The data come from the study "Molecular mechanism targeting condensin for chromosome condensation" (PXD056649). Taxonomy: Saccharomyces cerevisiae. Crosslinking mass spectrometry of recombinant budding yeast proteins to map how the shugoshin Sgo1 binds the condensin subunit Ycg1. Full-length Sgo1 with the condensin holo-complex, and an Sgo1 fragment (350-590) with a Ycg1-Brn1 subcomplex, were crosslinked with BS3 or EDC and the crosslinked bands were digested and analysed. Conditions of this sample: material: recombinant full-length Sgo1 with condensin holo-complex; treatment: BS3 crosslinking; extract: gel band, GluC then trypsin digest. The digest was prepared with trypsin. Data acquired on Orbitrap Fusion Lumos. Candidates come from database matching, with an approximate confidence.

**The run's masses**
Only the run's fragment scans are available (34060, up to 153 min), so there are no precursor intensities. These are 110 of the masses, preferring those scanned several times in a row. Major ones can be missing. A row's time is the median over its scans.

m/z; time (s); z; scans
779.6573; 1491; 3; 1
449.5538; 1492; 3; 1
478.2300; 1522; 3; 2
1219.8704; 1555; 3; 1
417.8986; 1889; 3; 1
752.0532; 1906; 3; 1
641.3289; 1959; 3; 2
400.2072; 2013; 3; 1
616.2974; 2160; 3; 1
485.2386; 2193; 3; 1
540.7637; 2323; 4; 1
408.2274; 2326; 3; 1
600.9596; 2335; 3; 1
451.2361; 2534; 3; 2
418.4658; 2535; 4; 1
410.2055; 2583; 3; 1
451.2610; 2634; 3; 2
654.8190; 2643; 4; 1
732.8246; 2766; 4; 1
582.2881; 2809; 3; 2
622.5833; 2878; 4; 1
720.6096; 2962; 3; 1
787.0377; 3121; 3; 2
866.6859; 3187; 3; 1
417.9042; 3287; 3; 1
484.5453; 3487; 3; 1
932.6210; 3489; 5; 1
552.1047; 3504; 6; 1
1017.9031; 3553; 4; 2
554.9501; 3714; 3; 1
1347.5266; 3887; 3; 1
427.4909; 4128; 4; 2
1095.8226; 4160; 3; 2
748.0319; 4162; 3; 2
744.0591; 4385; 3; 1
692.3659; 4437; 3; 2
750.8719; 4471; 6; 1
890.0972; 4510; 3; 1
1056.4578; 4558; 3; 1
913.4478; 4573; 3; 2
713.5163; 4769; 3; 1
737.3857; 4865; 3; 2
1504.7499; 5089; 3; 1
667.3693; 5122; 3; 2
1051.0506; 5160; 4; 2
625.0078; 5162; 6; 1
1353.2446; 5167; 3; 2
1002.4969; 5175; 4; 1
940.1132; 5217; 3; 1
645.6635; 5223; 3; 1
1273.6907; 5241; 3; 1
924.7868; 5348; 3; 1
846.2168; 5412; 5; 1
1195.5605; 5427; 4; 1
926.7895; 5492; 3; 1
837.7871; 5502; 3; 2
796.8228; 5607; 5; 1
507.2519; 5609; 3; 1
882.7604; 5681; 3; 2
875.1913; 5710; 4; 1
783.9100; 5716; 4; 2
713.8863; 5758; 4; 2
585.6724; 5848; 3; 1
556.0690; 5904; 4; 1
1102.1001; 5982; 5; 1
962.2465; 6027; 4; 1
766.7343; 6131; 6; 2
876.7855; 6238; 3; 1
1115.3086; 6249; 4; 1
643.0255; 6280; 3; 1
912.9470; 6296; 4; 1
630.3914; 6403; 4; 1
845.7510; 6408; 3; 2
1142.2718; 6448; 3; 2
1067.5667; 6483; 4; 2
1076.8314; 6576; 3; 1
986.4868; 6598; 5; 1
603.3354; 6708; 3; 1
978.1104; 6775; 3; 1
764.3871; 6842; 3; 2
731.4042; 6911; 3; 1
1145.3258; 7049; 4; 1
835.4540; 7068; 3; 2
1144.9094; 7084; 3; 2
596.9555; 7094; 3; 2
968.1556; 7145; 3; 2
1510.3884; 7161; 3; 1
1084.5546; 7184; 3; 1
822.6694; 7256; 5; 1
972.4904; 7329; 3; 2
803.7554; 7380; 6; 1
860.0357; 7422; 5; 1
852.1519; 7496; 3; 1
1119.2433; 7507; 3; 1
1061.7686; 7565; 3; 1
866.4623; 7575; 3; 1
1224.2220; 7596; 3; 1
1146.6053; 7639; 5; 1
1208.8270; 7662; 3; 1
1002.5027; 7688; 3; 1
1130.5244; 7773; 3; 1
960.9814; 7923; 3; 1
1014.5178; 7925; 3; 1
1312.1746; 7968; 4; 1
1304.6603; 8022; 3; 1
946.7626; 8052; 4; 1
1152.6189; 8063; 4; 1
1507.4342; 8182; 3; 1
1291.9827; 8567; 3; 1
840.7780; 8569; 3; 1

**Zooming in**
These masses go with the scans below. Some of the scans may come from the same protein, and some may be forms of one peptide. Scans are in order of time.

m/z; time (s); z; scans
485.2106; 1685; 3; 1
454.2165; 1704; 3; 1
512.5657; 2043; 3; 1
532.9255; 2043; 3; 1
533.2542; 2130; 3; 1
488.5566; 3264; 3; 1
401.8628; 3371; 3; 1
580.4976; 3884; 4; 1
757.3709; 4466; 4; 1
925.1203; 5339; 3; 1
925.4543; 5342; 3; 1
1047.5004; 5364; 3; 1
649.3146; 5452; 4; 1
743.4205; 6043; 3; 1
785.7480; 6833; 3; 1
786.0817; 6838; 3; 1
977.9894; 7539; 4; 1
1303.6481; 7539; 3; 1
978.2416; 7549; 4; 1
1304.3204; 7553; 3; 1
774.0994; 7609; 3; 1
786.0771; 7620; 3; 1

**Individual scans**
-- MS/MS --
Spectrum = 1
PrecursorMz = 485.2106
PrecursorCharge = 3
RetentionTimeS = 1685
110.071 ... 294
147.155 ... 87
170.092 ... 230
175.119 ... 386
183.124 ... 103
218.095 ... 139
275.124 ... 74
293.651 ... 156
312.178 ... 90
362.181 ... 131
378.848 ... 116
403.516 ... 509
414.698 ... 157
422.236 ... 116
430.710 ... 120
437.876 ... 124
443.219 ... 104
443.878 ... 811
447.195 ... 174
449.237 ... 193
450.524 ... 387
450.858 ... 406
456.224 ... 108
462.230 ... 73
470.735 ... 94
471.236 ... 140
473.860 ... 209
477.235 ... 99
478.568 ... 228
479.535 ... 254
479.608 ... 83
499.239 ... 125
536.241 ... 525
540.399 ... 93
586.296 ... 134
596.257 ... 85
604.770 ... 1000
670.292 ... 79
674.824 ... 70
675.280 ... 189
Marked peaks: y1 +R 175.119, y2 +H 312.178, y3 +M 443.219, y6++ +NRD 414.698, y8++ +NE 536.241, y9++ +H 604.770, y9+++ 403.516, y10++ +M 670.292, y10+++ 447.195, y9-NH3++ 596.257, a2 218.095, p-NH3+++ 479.535, imm H 110.071
Proposed peptide: NMHNENRDMHR
Posterior probability: 99%
From: Probable transcription factor TDA9 (TDA9, Q04545)

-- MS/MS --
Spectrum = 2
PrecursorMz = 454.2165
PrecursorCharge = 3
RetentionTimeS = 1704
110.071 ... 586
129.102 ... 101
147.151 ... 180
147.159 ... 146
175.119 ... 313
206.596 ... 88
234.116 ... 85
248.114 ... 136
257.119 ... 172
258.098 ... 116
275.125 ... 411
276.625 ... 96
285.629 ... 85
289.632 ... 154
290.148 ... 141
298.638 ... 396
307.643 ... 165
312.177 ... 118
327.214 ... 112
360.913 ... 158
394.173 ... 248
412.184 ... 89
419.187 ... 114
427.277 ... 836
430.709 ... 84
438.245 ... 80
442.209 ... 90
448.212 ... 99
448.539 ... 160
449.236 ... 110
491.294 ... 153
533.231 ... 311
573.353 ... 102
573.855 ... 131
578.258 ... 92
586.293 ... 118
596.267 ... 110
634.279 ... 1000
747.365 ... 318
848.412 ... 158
Marked peaks: y1 +R 175.119, y2 +D 290.148, y3 +E 419.187, y4 +N 533.231, y5 +T 634.279, y6 +I 747.365, y7 +T 848.412, b2 +HH 275.125, b3 +H 412.184, b3++ 206.596, b4++ +T 257.119, b5++ +T 307.643, b3-H2O 394.173, b4-H2O++ 248.114, b5-H2O 596.267, b5-H2O++ 298.638, p-H2O+++ 448.212, p-NH3+++ 448.539, imm H 110.071
Proposed peptide: HHHTTITNEDR
Posterior probability: 99%
From: Transcription initiation factor TFIID subunit 3 (TAF3, Q12297)

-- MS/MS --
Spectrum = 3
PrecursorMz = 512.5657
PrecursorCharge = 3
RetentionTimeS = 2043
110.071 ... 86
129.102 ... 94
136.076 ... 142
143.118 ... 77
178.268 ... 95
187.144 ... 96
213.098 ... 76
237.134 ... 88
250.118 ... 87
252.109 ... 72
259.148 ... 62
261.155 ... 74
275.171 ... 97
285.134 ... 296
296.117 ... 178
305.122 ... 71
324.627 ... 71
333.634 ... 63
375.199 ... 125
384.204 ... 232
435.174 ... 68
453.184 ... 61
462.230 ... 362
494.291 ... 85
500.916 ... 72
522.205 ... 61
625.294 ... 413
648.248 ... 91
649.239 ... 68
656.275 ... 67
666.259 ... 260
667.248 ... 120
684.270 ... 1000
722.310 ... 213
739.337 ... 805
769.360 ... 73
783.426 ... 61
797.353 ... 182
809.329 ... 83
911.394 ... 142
Marked peaks: y2 +NK 261.155, y3 +N 375.199, y4 +S 462.230, y5 +Y 625.294, y6 +N 739.337, b2 +HN 252.109, b4 +NS 453.184, b7 +SSG 684.270, b8 +I 797.353, b9 +N 911.394, y1-H2O 129.102, y6-NH3 722.310, b4-H2O 435.174, b5-H2O 522.205, b6-H2O++ 305.122, b7-H2O 666.259, b7-NH3 667.248, b7-H2O++ 333.634, a7 656.275, a8 769.360, imm H 110.071, imm Y 136.076
Proposed peptide: HNNSSSGINYSNNK
Posterior probability: 99%
From: Probable transcription factor TDA9 (TDA9, Q04545)

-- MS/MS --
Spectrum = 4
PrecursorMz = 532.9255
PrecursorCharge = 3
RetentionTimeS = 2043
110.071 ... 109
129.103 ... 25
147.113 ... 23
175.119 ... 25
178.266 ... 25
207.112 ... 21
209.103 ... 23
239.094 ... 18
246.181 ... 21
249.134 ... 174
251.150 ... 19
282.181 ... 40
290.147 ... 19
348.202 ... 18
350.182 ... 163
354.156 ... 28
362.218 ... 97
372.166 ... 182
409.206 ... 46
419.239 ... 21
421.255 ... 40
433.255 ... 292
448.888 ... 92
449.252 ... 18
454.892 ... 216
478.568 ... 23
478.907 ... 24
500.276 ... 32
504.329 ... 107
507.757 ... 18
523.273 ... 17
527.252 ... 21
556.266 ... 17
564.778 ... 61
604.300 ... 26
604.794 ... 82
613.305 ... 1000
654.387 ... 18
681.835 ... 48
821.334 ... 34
Marked peaks: y1 +R 175.119, y10++ 507.757, y11++ +N 564.778, y12++ +P 613.305, y12+++ 409.206, y13++ +H 681.835, y13+++ 454.892, y14+++ +A 478.568, b3 +YAH 372.166, y11-NH3++ 556.266, y12-H2O++ 604.300, y12-NH3++ 604.794, b3-H2O 354.156, a2 207.112, p-NH3+++ 527.252, AH internal 209.103, imm H 110.071, y14+++ 13C 478.907
Proposed peptide: YAHPNGNAGSAERPR
Posterior probability: 90%
From: Protein TAX4 (TAX4, P47030)

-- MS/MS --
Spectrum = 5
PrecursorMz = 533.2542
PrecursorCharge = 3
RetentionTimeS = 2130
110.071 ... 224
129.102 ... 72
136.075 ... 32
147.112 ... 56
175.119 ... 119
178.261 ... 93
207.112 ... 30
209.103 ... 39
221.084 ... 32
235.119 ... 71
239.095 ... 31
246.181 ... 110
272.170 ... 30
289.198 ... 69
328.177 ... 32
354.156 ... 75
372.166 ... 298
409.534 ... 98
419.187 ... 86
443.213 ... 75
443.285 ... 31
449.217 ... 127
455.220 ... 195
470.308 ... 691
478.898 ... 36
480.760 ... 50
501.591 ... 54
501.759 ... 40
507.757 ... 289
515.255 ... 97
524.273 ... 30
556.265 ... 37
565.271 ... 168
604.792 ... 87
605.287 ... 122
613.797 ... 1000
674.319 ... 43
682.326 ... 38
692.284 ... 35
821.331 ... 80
Compared with scan 4, this peptide measures about 0.99 Da heavier. Recurring here: scan 4's b3, y1 and y10++. Shifted by that mass, divided by the ion's charge: that scan's y11++ to 565.271, y12++ to 613.797, y12+++ to 409.534, y13++ to 682.326, y13+++ to 455.220.
Marked peaks: y1 +R 175.119, y2 +P 272.170, y10++ 507.757, y11++ +N(deam) 565.271, y12++ +P 613.797, y12+++ 409.534, y13++ +H 682.326, y13+++ 455.220, y14+++ +A 478.898, b3 +YAH 372.166, y11-H2O++ 556.265, y12-H2O++ 604.792, y12-NH3++ 605.287, b3-H2O 354.156, a2 207.112, AH internal 209.103, HP internal 235.119, imm H 110.071, imm Y 136.075
Proposed peptide: YAHPN(deam)GNAGSAERPR
Posterior probability: 90%
From: Protein TAX4 (TAX4, P47030)

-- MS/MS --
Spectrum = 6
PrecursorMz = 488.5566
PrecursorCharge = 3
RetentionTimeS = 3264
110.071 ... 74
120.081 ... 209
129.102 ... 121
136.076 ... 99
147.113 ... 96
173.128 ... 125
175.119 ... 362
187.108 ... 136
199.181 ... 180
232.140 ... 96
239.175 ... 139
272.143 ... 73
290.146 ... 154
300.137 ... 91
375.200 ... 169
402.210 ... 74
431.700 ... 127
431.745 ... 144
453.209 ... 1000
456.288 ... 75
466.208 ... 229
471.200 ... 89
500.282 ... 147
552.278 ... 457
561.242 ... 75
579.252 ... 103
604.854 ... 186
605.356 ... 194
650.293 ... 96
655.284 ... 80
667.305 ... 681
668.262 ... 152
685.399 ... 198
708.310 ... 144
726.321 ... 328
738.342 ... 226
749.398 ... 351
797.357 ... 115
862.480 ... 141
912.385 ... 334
Marked peaks: y1 +R 175.119, y2 +D 290.146, y3 +Y 453.209, y4 +V 552.278, y5 +D 667.305, y6 +A 738.342, b6 655.284, b7 +A 726.321, b8 +A 797.357, b9 +D 912.385, b7-H2O 708.310, PHGESA internal 579.252, imm H 110.071, imm F 120.081, imm Y 136.076
Proposed peptide: FPHGESAADVYDR
Posterior probability: 99%
From: Broad-range acid phosphatase DET1 (DET1, Q99288)

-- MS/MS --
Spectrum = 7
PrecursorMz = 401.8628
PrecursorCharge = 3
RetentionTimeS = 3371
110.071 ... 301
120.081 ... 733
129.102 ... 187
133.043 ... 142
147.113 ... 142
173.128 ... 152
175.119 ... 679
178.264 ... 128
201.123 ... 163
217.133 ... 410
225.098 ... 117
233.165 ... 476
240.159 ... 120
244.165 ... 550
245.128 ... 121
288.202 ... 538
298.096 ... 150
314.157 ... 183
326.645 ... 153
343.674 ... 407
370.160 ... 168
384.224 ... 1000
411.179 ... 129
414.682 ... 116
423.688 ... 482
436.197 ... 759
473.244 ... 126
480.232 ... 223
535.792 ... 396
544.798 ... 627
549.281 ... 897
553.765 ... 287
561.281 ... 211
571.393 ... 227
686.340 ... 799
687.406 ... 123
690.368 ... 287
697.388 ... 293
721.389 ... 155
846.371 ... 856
Marked peaks: y1 +R 175.119, y3 +C(cam)T 436.197, y4 +I 549.281, y5 +H 686.340, y5++ 343.674, y6 +C(cam) 846.371, y6++ 423.688, y7++ +L 480.232, y8++ +F 553.765, b2 +PF 245.128, y6-H2O++ 414.682, a2 217.133, C(cam)H internal 298.096, LC(cam)H internal 411.179, imm H 110.071, imm F 120.081, imm C(cam) 133.043
Proposed peptide: PFLC(cam)HIC(cam)TR
Posterior probability: 99%
From: Probable transcription factor TDA9 (TDA9, Q04545)

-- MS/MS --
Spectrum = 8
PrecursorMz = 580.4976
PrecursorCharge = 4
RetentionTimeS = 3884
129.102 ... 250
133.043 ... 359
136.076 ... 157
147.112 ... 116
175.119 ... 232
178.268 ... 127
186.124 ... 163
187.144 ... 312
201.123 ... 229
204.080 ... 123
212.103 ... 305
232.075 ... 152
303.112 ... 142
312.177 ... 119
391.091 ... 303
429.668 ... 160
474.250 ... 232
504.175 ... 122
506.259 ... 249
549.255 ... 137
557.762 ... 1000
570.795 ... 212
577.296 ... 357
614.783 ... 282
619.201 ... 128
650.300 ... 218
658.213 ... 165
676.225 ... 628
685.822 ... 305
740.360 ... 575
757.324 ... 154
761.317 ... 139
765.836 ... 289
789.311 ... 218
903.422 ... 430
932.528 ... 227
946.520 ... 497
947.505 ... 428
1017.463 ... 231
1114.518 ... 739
Marked peaks: y1 +R 175.119, y2 +H 312.177, y4 +GH 506.259, y5 +A 577.296, y6 +Y 740.360, y7 +Y 903.422, y8 +N 1017.463, y9 +P 1114.518, y9++ 557.762, y10++ +N 614.783, y11++ +A 650.300, y12++ +A 685.822, y13++ +C(cam) 765.836, b3 +C(cam)DD 391.091, b4 +I 504.175, b5 +D 619.201, b6 +G 676.225, b7 +L 789.311, y9-NH3++ 549.255, y13-NH3++ 757.324, b6-H2O 658.213, a1 133.043, a7 761.317, C(cam)A-CO internal 204.080, NP internal 212.103, C(cam)A internal 232.075, C(cam)AA internal 303.112, imm Y 136.076
Proposed peptide: C(cam)DDIDGLC(cam)AANPNYYAGHHR
Posterior probability: 99%
From: Protein ZPS1 (ZPS1, Q12512)

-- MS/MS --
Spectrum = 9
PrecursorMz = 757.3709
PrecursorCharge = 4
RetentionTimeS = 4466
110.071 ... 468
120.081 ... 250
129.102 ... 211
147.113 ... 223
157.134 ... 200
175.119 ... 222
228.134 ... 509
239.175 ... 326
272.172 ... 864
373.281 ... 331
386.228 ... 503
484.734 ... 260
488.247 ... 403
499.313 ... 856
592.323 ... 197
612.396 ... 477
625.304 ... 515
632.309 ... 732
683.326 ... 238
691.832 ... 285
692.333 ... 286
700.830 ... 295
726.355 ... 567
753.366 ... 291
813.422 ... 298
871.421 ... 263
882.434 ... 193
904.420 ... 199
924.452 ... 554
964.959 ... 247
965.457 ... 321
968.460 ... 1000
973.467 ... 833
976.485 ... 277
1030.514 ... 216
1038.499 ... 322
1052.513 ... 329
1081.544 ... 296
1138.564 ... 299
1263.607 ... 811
Marked peaks: y1 +R 175.119, y2 +P 272.172, y4 +SE 488.247, y5 +H 625.304, y6 +T 726.355, y8 +PT 924.452, y9 +N 1038.499, y11 +PQ 1263.607, y11++ 632.309, y12++ +H 700.830, y15++ +NNL 871.421, y17++ +GF 973.467, b2 +LN 228.134, b5 +INH 592.323, b8 +FND 968.460, b8++ 484.734, b9 +I 1081.544, b10 +G 1138.564, b15++ 882.434, y17-NH3++ 964.959, b12-NH3++ 691.832, imm H 110.071, imm F 120.081, b12-NH3++ 13C 692.333, y17-NH3++ 13C 965.457
Proposed peptide: LNINHFNDIGFNNLHPQNPTTHSEPR
Posterior probability: 99%
From: Probable transcription factor TDA9 (TDA9, Q04545)

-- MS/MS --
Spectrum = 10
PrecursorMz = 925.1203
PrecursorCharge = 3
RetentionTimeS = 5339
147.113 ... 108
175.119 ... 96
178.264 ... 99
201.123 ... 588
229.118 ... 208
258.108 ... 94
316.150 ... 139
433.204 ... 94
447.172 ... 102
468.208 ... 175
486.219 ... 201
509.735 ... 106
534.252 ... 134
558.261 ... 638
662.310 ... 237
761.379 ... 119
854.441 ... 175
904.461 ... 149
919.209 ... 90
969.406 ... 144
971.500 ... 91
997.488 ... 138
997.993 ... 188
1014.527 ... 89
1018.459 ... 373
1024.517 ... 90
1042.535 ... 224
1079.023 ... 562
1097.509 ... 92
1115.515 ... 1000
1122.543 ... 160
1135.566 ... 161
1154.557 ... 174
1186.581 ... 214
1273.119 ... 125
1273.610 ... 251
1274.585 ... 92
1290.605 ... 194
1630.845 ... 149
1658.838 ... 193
Marked peaks: y1 +K 147.113, y4 +GND 433.204, y5 +T 534.252, y7 +GA 662.310, y8 +V 761.379, y10 +PC(cam) 1018.459, y10++ 509.735, y11 +P 1115.515, y11++ 558.261, y18++ 904.461, y20++ +AD 997.488, y21++ +Y 1079.023, y22++ +I 1135.566, y25++ +SST 1273.119, b2 +DI 229.118, b3 +S 316.150, b10 1122.543, b16 1658.838, y11-H2O 1097.509, b5-H2O 486.219, b19-H2O++ 997.993, a2 201.123, a16 1630.845, y25++ 13C 1273.610
Proposed peptide: DISSTIYADRPPALSAPPC(cam)VGATGNDK
Posterior probability: 99%
From: Probable transcription factor TDA9 (TDA9, Q04545)

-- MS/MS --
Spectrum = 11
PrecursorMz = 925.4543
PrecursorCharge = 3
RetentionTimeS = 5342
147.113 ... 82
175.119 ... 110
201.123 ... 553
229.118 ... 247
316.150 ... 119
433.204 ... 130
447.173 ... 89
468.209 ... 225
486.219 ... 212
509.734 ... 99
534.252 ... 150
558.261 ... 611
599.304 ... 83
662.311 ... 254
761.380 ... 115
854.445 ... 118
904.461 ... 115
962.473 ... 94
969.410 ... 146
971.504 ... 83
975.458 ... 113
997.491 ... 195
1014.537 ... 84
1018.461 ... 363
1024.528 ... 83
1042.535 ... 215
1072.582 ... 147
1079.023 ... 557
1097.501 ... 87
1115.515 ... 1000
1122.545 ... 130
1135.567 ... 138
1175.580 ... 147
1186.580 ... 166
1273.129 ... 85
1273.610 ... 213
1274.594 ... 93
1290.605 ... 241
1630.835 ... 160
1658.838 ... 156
Marked peaks: y1 +K 147.113, y4 +GND 433.204, y5 +T 534.252, y7 +GA 662.311, y8 +V 761.380, y10 +PC(cam) 1018.461, y10++ 509.734, y11 +P 1115.515, y11++ 558.261, y18++ 904.461, y20++ +AD 997.491, y21++ +Y 1079.023, y22++ +I 1135.567, y25++ +SST 1273.129, b2 +DI 229.118, b3 +S 316.150, b10 1122.545, b16 1658.838, y11-H2O 1097.501, b5-H2O 486.219, b6-H2O 599.304, a2 201.123, a16 1630.835
Proposed peptide: DISSTIYADRPPALSAPPC(cam)VGATGNDK via the M+1 peak
Posterior probability: 99%
From: Probable transcription factor TDA9 (TDA9, Q04545)

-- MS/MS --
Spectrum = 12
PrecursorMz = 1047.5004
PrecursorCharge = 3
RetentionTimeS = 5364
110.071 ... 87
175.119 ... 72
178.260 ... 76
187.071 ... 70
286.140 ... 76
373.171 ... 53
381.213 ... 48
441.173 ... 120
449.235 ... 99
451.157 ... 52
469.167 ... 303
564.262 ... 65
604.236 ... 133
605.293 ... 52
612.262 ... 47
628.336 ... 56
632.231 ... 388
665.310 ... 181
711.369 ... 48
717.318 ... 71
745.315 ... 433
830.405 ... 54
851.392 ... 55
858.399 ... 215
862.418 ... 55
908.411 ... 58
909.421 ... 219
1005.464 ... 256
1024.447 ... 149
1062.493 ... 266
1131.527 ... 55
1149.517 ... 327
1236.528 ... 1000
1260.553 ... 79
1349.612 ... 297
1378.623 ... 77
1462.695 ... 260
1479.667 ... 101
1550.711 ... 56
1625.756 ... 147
Marked peaks: y4 449.235, y5 +D 564.262, y6 +T 665.310, y7 +W 851.392, y8 +G 908.411, y9 +P 1005.464, y10 +G 1062.493, y11 +S 1149.517, y13 +TQ 1378.623, y14 +T 1479.667, y15 +A 1550.711, b2 +DA 187.071, b3 +V 286.140, b4 +S 373.171, b9 862.418, y12-NH3 1260.553
Proposed peptide: DAVSSTSLTPSLTTQTATTQSGPGWTDSSQK
Posterior probability: 99%
From: Probable transcription factor TDA9 (TDA9, Q04545)

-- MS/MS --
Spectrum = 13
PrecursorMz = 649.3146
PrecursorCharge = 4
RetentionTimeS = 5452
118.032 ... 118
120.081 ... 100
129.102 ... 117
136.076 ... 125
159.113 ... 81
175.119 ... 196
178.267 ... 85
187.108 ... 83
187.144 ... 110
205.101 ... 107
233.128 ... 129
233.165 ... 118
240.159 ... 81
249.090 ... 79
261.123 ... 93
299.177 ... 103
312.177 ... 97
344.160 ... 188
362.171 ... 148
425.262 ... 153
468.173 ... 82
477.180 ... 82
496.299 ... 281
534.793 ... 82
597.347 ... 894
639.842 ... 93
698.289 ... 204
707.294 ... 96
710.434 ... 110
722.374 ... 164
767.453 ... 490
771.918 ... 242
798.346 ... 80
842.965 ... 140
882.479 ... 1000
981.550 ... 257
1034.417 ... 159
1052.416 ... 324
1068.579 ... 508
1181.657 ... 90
Marked peaks: nothing assigned
Proposed peptide: no confident match

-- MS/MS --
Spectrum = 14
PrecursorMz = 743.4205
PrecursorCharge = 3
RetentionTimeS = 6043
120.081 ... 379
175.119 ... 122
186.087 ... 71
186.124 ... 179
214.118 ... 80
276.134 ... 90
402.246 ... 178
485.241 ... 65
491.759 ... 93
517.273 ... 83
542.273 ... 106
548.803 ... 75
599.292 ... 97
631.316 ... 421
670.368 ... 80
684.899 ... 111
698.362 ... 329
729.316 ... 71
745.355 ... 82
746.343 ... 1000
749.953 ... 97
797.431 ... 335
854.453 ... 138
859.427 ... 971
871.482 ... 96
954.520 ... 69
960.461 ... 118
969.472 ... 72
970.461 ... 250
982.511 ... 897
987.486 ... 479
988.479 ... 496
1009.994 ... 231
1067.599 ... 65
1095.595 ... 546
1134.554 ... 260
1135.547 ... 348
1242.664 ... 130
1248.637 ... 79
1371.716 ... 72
Marked peaks: nothing assigned
Proposed peptide: not identified

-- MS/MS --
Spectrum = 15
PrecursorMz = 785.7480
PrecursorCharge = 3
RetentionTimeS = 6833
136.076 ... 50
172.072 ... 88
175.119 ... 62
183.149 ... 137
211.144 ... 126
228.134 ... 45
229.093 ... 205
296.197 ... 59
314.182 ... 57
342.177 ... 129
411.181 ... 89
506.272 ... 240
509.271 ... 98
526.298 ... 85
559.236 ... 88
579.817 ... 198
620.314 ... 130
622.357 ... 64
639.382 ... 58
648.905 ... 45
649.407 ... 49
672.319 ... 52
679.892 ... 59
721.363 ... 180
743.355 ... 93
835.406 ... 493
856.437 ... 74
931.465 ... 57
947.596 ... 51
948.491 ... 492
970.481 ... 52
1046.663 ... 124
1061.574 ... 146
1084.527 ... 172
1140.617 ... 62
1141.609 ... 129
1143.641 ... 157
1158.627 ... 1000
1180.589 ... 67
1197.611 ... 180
Marked peaks: y1 +R 175.119, y4 +PSF 506.272, y5 +N 620.314, y6 +T 721.363, y7 +N 835.406, y8 +I 948.491, y9 +I 1061.574, y10 +P 1158.627, y10++ 579.817, b2 +NG 172.072, b3 +G 229.093, b4 +I 342.177, b6 +LA 526.298, b7 +L 639.382, b10 +SDE 970.481, b11 +N 1084.527, b12 +L 1197.611, y8-NH3 931.465, y10-H2O 1140.617, y10-NH3 1141.609, b6-NH3 509.271, b7-NH3 622.357, b12-NH3 1180.589, a4 314.182, LP-CO internal 183.149, LP internal 211.144, NL internal 228.134
Proposed peptide: NGGILALSDENLPIINTNPSFR
Posterior probability: 99%
From: Probable transcription factor TDA9 (TDA9, Q04545)

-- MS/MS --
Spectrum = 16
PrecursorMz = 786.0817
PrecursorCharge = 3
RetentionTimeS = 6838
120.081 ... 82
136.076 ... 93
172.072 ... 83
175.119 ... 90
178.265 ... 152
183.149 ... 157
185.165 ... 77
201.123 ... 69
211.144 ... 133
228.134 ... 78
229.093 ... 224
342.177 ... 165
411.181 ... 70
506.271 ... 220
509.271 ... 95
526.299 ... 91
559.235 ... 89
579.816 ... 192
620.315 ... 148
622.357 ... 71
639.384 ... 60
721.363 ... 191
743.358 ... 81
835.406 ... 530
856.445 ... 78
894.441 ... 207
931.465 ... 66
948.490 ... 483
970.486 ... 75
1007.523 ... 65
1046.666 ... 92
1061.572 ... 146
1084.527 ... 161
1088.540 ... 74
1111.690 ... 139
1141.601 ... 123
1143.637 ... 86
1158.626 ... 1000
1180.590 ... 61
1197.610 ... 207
Marked peaks: y1 +R 175.119, y4 +PSF 506.271, y5 +N 620.315, y6 +T 721.363, y7 +N 835.406, y8 +I 948.490, y9 +I 1061.572, y10 +P 1158.626, y10++ 579.816, b2 +NG 172.072, b3 +G 229.093, b4 +I 342.177, b6 +LA 526.299, b7 +L 639.384, b10 +SDE 970.486, b11 +N 1084.527, b12 +L 1197.610, y8-NH3 931.465, y10-NH3 1141.601, b6-NH3 509.271, b7-NH3 622.357, b12-NH3 1180.590, LP-CO internal 183.149, LS internal 201.123, LP internal 211.144, NL internal 228.134, imm F 120.081
Proposed peptide: NGGILALSDENLPIINTNPSFR via the M+1 peak
Posterior probability: 99%
From: Probable transcription factor TDA9 (TDA9, Q04545)

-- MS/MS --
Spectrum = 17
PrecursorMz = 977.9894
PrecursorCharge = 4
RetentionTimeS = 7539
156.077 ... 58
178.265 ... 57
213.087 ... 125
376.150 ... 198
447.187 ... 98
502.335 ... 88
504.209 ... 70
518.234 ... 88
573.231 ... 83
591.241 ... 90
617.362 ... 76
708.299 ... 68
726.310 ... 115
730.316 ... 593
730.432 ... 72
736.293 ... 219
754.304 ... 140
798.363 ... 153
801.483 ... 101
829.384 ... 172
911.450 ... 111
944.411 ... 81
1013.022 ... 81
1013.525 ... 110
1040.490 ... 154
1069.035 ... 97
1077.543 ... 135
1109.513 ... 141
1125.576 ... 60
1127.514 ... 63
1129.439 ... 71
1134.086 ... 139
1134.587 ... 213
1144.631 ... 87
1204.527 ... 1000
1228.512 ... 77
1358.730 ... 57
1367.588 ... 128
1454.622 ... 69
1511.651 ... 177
Marked peaks: y4 502.335, y5 +D 617.362, y7 +AL 801.483, y10 +TNQ 1144.631, y12 +DV 1358.730, y18++ 1013.022, y19++ +E 1077.543, y20++ +I 1134.086, b8 798.363, b9 +I 911.450, b10 +E 1040.490, b11 +S 1127.514, y19-NH3++ 1069.035, y20-NH3++ 1125.576, b11-H2O 1109.513, y18++ 13C 1013.525, y20++ 13C 1134.587
Proposed peptide: VPDNGSLDIESLDSSLIENTLNSHDVTNQALDIITR
Posterior probability: 90%
From: Probable transcription factor TDA9 (TDA9, Q04545)

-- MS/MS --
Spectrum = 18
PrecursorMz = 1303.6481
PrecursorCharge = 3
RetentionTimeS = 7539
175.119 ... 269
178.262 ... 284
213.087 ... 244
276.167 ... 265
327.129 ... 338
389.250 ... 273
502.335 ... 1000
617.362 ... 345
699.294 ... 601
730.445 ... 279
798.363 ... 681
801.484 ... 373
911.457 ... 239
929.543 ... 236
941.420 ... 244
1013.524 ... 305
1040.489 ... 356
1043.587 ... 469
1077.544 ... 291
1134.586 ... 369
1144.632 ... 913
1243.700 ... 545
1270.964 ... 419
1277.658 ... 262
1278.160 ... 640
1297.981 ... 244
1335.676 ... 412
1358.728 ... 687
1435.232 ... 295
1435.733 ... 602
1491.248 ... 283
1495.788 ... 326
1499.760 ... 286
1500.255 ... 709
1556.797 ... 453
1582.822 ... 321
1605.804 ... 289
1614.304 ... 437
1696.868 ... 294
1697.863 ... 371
The same neutral mass as scan 17, at another charge and at about the same time. The peaks in common include that scan's b8, b10, y4, y5, y7, y10, y12 and y19++.
Marked peaks: y1 +R 175.119, y2 +T 276.167, y3 +I 389.250, y4 +I 502.335, y5 +D 617.362, y6 +L 730.445, y7 +A 801.484, y8 +Q 929.543, y9 +N 1043.587, y10 +T 1144.632, y11 +V 1243.700, y12 +D 1358.728, y13 +H 1495.788, y14 +S 1582.822, y15 +N 1696.868, y19++ 1077.544, y23++ 1277.658, y26++ +SLD 1435.232, y27++ +E 1499.760, b8 798.363, b10 +IE 1040.489, y27-NH3++ 1491.248, p-NH3+++ 1297.981, PD internal 213.087, PDN internal 327.129, y23++ 13C 1278.160, y26++ 13C 1435.733, y27++ 13C 1500.255, y15 13C 1697.863
Proposed peptide: VPDNGSLDIESLDSSLIENTLNSHDVTNQALDIITR
Posterior probability: 99%
From: Probable transcription factor TDA9 (TDA9, Q04545)

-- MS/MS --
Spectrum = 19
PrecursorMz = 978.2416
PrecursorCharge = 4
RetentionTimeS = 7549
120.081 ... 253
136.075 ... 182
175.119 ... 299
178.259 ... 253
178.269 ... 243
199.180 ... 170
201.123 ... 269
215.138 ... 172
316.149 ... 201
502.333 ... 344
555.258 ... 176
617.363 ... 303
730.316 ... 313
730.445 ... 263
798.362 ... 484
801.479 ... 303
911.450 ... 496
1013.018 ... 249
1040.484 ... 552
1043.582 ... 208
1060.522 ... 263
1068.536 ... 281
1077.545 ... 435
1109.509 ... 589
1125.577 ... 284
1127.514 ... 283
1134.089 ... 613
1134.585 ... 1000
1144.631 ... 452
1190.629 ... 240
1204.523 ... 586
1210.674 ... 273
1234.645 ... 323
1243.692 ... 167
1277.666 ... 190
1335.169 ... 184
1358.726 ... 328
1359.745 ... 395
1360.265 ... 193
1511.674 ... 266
Marked peaks: y1 +R 175.119, y4 +IIT 502.333, y5 +D 617.363, y6 +L 730.445, y7 +A 801.479, y9 +NQ 1043.582, y10 +T 1144.631, y11 +V 1243.692, y12 +D 1358.726, y18++ 1013.018, y19++ +E 1077.545, y20++ +I 1134.089, y21++ +L 1190.629, y23++ +SS 1277.666, y24++ +D 1335.169, b8 798.362, b9 +I 911.450, b10 +E 1040.484, b11 +S 1127.514, y19-H2O++ 1068.536, y20-NH3++ 1125.577, b11-H2O 1109.509, b15-H2O 1511.674, SL internal 201.123, TL internal 215.138, SLD internal 316.149, y20++ 13C 1134.585
Proposed peptide: VPDNGSLDIESLDSSLIENTLNSHDVTNQALDIITR via the M+1 peak
Posterior probability: 98%
From: Probable transcription factor TDA9 (TDA9, Q04545)

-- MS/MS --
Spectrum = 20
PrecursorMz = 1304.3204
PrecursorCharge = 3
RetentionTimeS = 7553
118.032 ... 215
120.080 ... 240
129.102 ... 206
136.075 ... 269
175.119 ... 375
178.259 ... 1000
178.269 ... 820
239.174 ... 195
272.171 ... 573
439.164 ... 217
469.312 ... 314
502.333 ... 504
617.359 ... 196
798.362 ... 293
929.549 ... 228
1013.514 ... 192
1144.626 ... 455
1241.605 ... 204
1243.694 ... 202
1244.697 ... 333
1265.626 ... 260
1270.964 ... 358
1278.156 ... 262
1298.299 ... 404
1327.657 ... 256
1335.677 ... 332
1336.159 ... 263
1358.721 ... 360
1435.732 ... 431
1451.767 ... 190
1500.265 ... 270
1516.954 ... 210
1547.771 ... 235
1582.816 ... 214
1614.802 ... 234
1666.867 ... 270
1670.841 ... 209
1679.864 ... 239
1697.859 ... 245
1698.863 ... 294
Marked peaks: y1 +R 175.119, y4 +IIT 502.333, y5 +D 617.359, y8 +QAL 929.549, y10 +TN 1144.626, y11 +V 1243.694, y12 +D 1358.721, y14 +SH 1582.816, y15 +N(deam) 1697.859, y18++ +NTL 1013.514, y23++ 1278.156, y24++ +D 1335.677, y26++ +SL 1435.732, y27++ +E 1500.265, y30++ +LDI 1670.841, b8 798.362, y15-H2O 1679.864, y28-H2O++ 1547.771, p-NH3+++ 1298.299, y11 13C 1244.697, y15 13C 1698.863
Proposed peptide: VPDNGSLDIESLDSSLIENTLN(deam)SHDVTNQALDIITR via the M+1 peak
Posterior probability: 75%
Lower-ranked matches: VPDNGSLDIESLDSSLIEN(deam)TLNSHDVTNQALDIITR via the M+1 peak (15%)
From: Probable transcription factor TDA9 (TDA9, Q04545)

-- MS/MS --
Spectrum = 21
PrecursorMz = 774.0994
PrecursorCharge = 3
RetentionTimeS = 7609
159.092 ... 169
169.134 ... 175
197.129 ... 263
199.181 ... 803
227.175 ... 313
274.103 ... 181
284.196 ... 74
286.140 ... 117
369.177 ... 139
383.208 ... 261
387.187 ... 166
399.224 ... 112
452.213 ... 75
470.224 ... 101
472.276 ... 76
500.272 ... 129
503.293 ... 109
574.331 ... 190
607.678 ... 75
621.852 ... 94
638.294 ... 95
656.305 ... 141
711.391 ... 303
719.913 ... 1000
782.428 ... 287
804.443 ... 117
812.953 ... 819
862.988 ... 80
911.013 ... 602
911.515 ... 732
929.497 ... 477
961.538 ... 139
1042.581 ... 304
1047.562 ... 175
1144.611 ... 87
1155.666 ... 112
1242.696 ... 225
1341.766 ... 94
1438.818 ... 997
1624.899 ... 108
Marked peaks: y4 503.293, y5 +A 574.331, y6 +H 711.391, y7 +A 782.428, y8 +F 929.497, y9 +L 1042.581, y10 +L 1155.666, y11 +S 1242.696, y11++ 621.852, y12 +V 1341.766, y13 +P 1438.818, y13++ 719.913, y14 +W 1624.899, y14++ 812.953, y16++ +PV 911.013, y17++ +T 961.538, y19++ +GD 1047.562, b2 +IL 227.175, b3 +G 284.196, b4 +D 399.224, b5 +T 500.272, y7-NH3++ 383.208, y14-NH3++ 804.443, a2 199.181, a5 472.276, PV-CO internal 169.134, PV internal 197.129, GDT internal 274.103, LGD internal 286.140, LGDT internal 387.187, imm W 159.092, y16++ 13C 911.515
Proposed peptide: ILGDTPVWPVSLLFAHALQSR
Posterior probability: 99%
From: Probable transcription factor TDA9 (TDA9, Q04545)

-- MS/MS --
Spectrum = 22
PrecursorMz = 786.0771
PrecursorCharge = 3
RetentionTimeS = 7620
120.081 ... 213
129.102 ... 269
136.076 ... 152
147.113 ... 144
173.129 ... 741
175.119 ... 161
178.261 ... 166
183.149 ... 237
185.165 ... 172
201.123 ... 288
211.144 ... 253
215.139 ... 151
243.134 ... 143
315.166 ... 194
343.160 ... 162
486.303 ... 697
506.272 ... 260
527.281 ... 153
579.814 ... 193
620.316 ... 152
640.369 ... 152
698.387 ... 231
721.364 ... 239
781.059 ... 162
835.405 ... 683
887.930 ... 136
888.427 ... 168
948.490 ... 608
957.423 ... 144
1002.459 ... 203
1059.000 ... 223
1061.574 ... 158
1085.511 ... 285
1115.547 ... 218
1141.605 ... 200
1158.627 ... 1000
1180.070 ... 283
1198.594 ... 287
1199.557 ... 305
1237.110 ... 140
Against scan 15, the neutral mass is about 0.99 Da heavier. Shared peaks include scan 15's y4, y5, y6, y7, y8, y9, y10 and y10++. Shifted by that mass: that scan's b4 to 343.160, b6 to 527.281, b7 to 640.369, b11 to 1085.511, b12 to 1198.594.
Marked peaks: y1 +R 175.119, y4 +PSF 506.272, y5 +N 620.316, y6 +T 721.364, y7 +N 835.405, y8 +I 948.490, y9 +I 1061.574, y10 +P 1158.627, y10++ 579.814, b4 343.160, b6 +LA 527.281, b7 +L 640.369, b11 1085.511, b12 +L 1198.594, y10-NH3 1141.605, a4 315.166, LS-CO internal 173.129, LP-CO internal 183.149, LS internal 201.123, LP internal 211.144, imm F 120.081
Proposed peptide: N(deam)GGILALSDENLPIINTNPSFR
Posterior probability: 95%
From: Probable transcription factor TDA9 (TDA9, Q04545)

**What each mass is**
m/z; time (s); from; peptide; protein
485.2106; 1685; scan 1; NMHNENRDMHR; TDA9
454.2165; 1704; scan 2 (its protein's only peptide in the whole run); HHHTTITNEDR; TAF3 (rests on one peptide)
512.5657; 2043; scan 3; HNNSSSGINYSNNK; TDA9
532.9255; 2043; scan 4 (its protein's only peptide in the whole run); YAHPNGNAGSAERPR; TAX4 (rests on one peptide)
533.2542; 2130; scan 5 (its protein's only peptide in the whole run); YAHPN(deam)GNAGSAERPR; TAX4 (rests on one peptide)
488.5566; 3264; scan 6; FPHGESAADVYDR; DET1
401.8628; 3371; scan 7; PFLC(cam)HIC(cam)TR; TDA9
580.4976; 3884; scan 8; C(cam)DDIDGLC(cam)AANPNYYAGHHR; ZPS1
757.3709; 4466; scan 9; LNINHFNDIGFNNLHPQNPTTHSEPR; TDA9
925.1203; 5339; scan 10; DISSTIYADRPPALSAPPC(cam)VGATGNDK; TDA9
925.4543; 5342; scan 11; DISSTIYADRPPALSAPPC(cam)VGATGNDK via the M+1 peak; TDA9
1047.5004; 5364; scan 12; DAVSSTSLTPSLTTQTATTQSGPGWTDSSQK; TDA9
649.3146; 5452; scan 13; unknown; -
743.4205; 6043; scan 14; unknown; -
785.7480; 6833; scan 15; NGGILALSDENLPIINTNPSFR; TDA9
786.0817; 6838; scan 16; NGGILALSDENLPIINTNPSFR via the M+1 peak; TDA9
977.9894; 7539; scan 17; VPDNGSLDIESLDSSLIENTLNSHDVTNQALDIITR; TDA9
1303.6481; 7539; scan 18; VPDNGSLDIESLDSSLIENTLNSHDVTNQALDIITR; TDA9
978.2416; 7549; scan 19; VPDNGSLDIESLDSSLIENTLNSHDVTNQALDIITR via the M+1 peak; TDA9
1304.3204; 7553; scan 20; VPDNGSLDIESLDSSLIENTLN(deam)SHDVTNQALDIITR via the M+1 peak (uncertain); TDA9
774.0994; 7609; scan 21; ILGDTPVWPVSLLFAHALQSR; TDA9
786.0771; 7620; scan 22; N(deam)GGILALSDENLPIINTNPSFR; TDA9

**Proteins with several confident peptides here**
- Scans 1, 3, 7, 9, 10, 11, 12, 15, 16, 17, 18, 19, 20, 21 and 22: 9 peptides of Probable transcription factor TDA9 (TDA9, Q04545). These scans cover residues 14-40, 60-68, 406-419, 478-514, 611-641, 997-1018, 1168-1203 and 1217-1237 of its 1251 residues.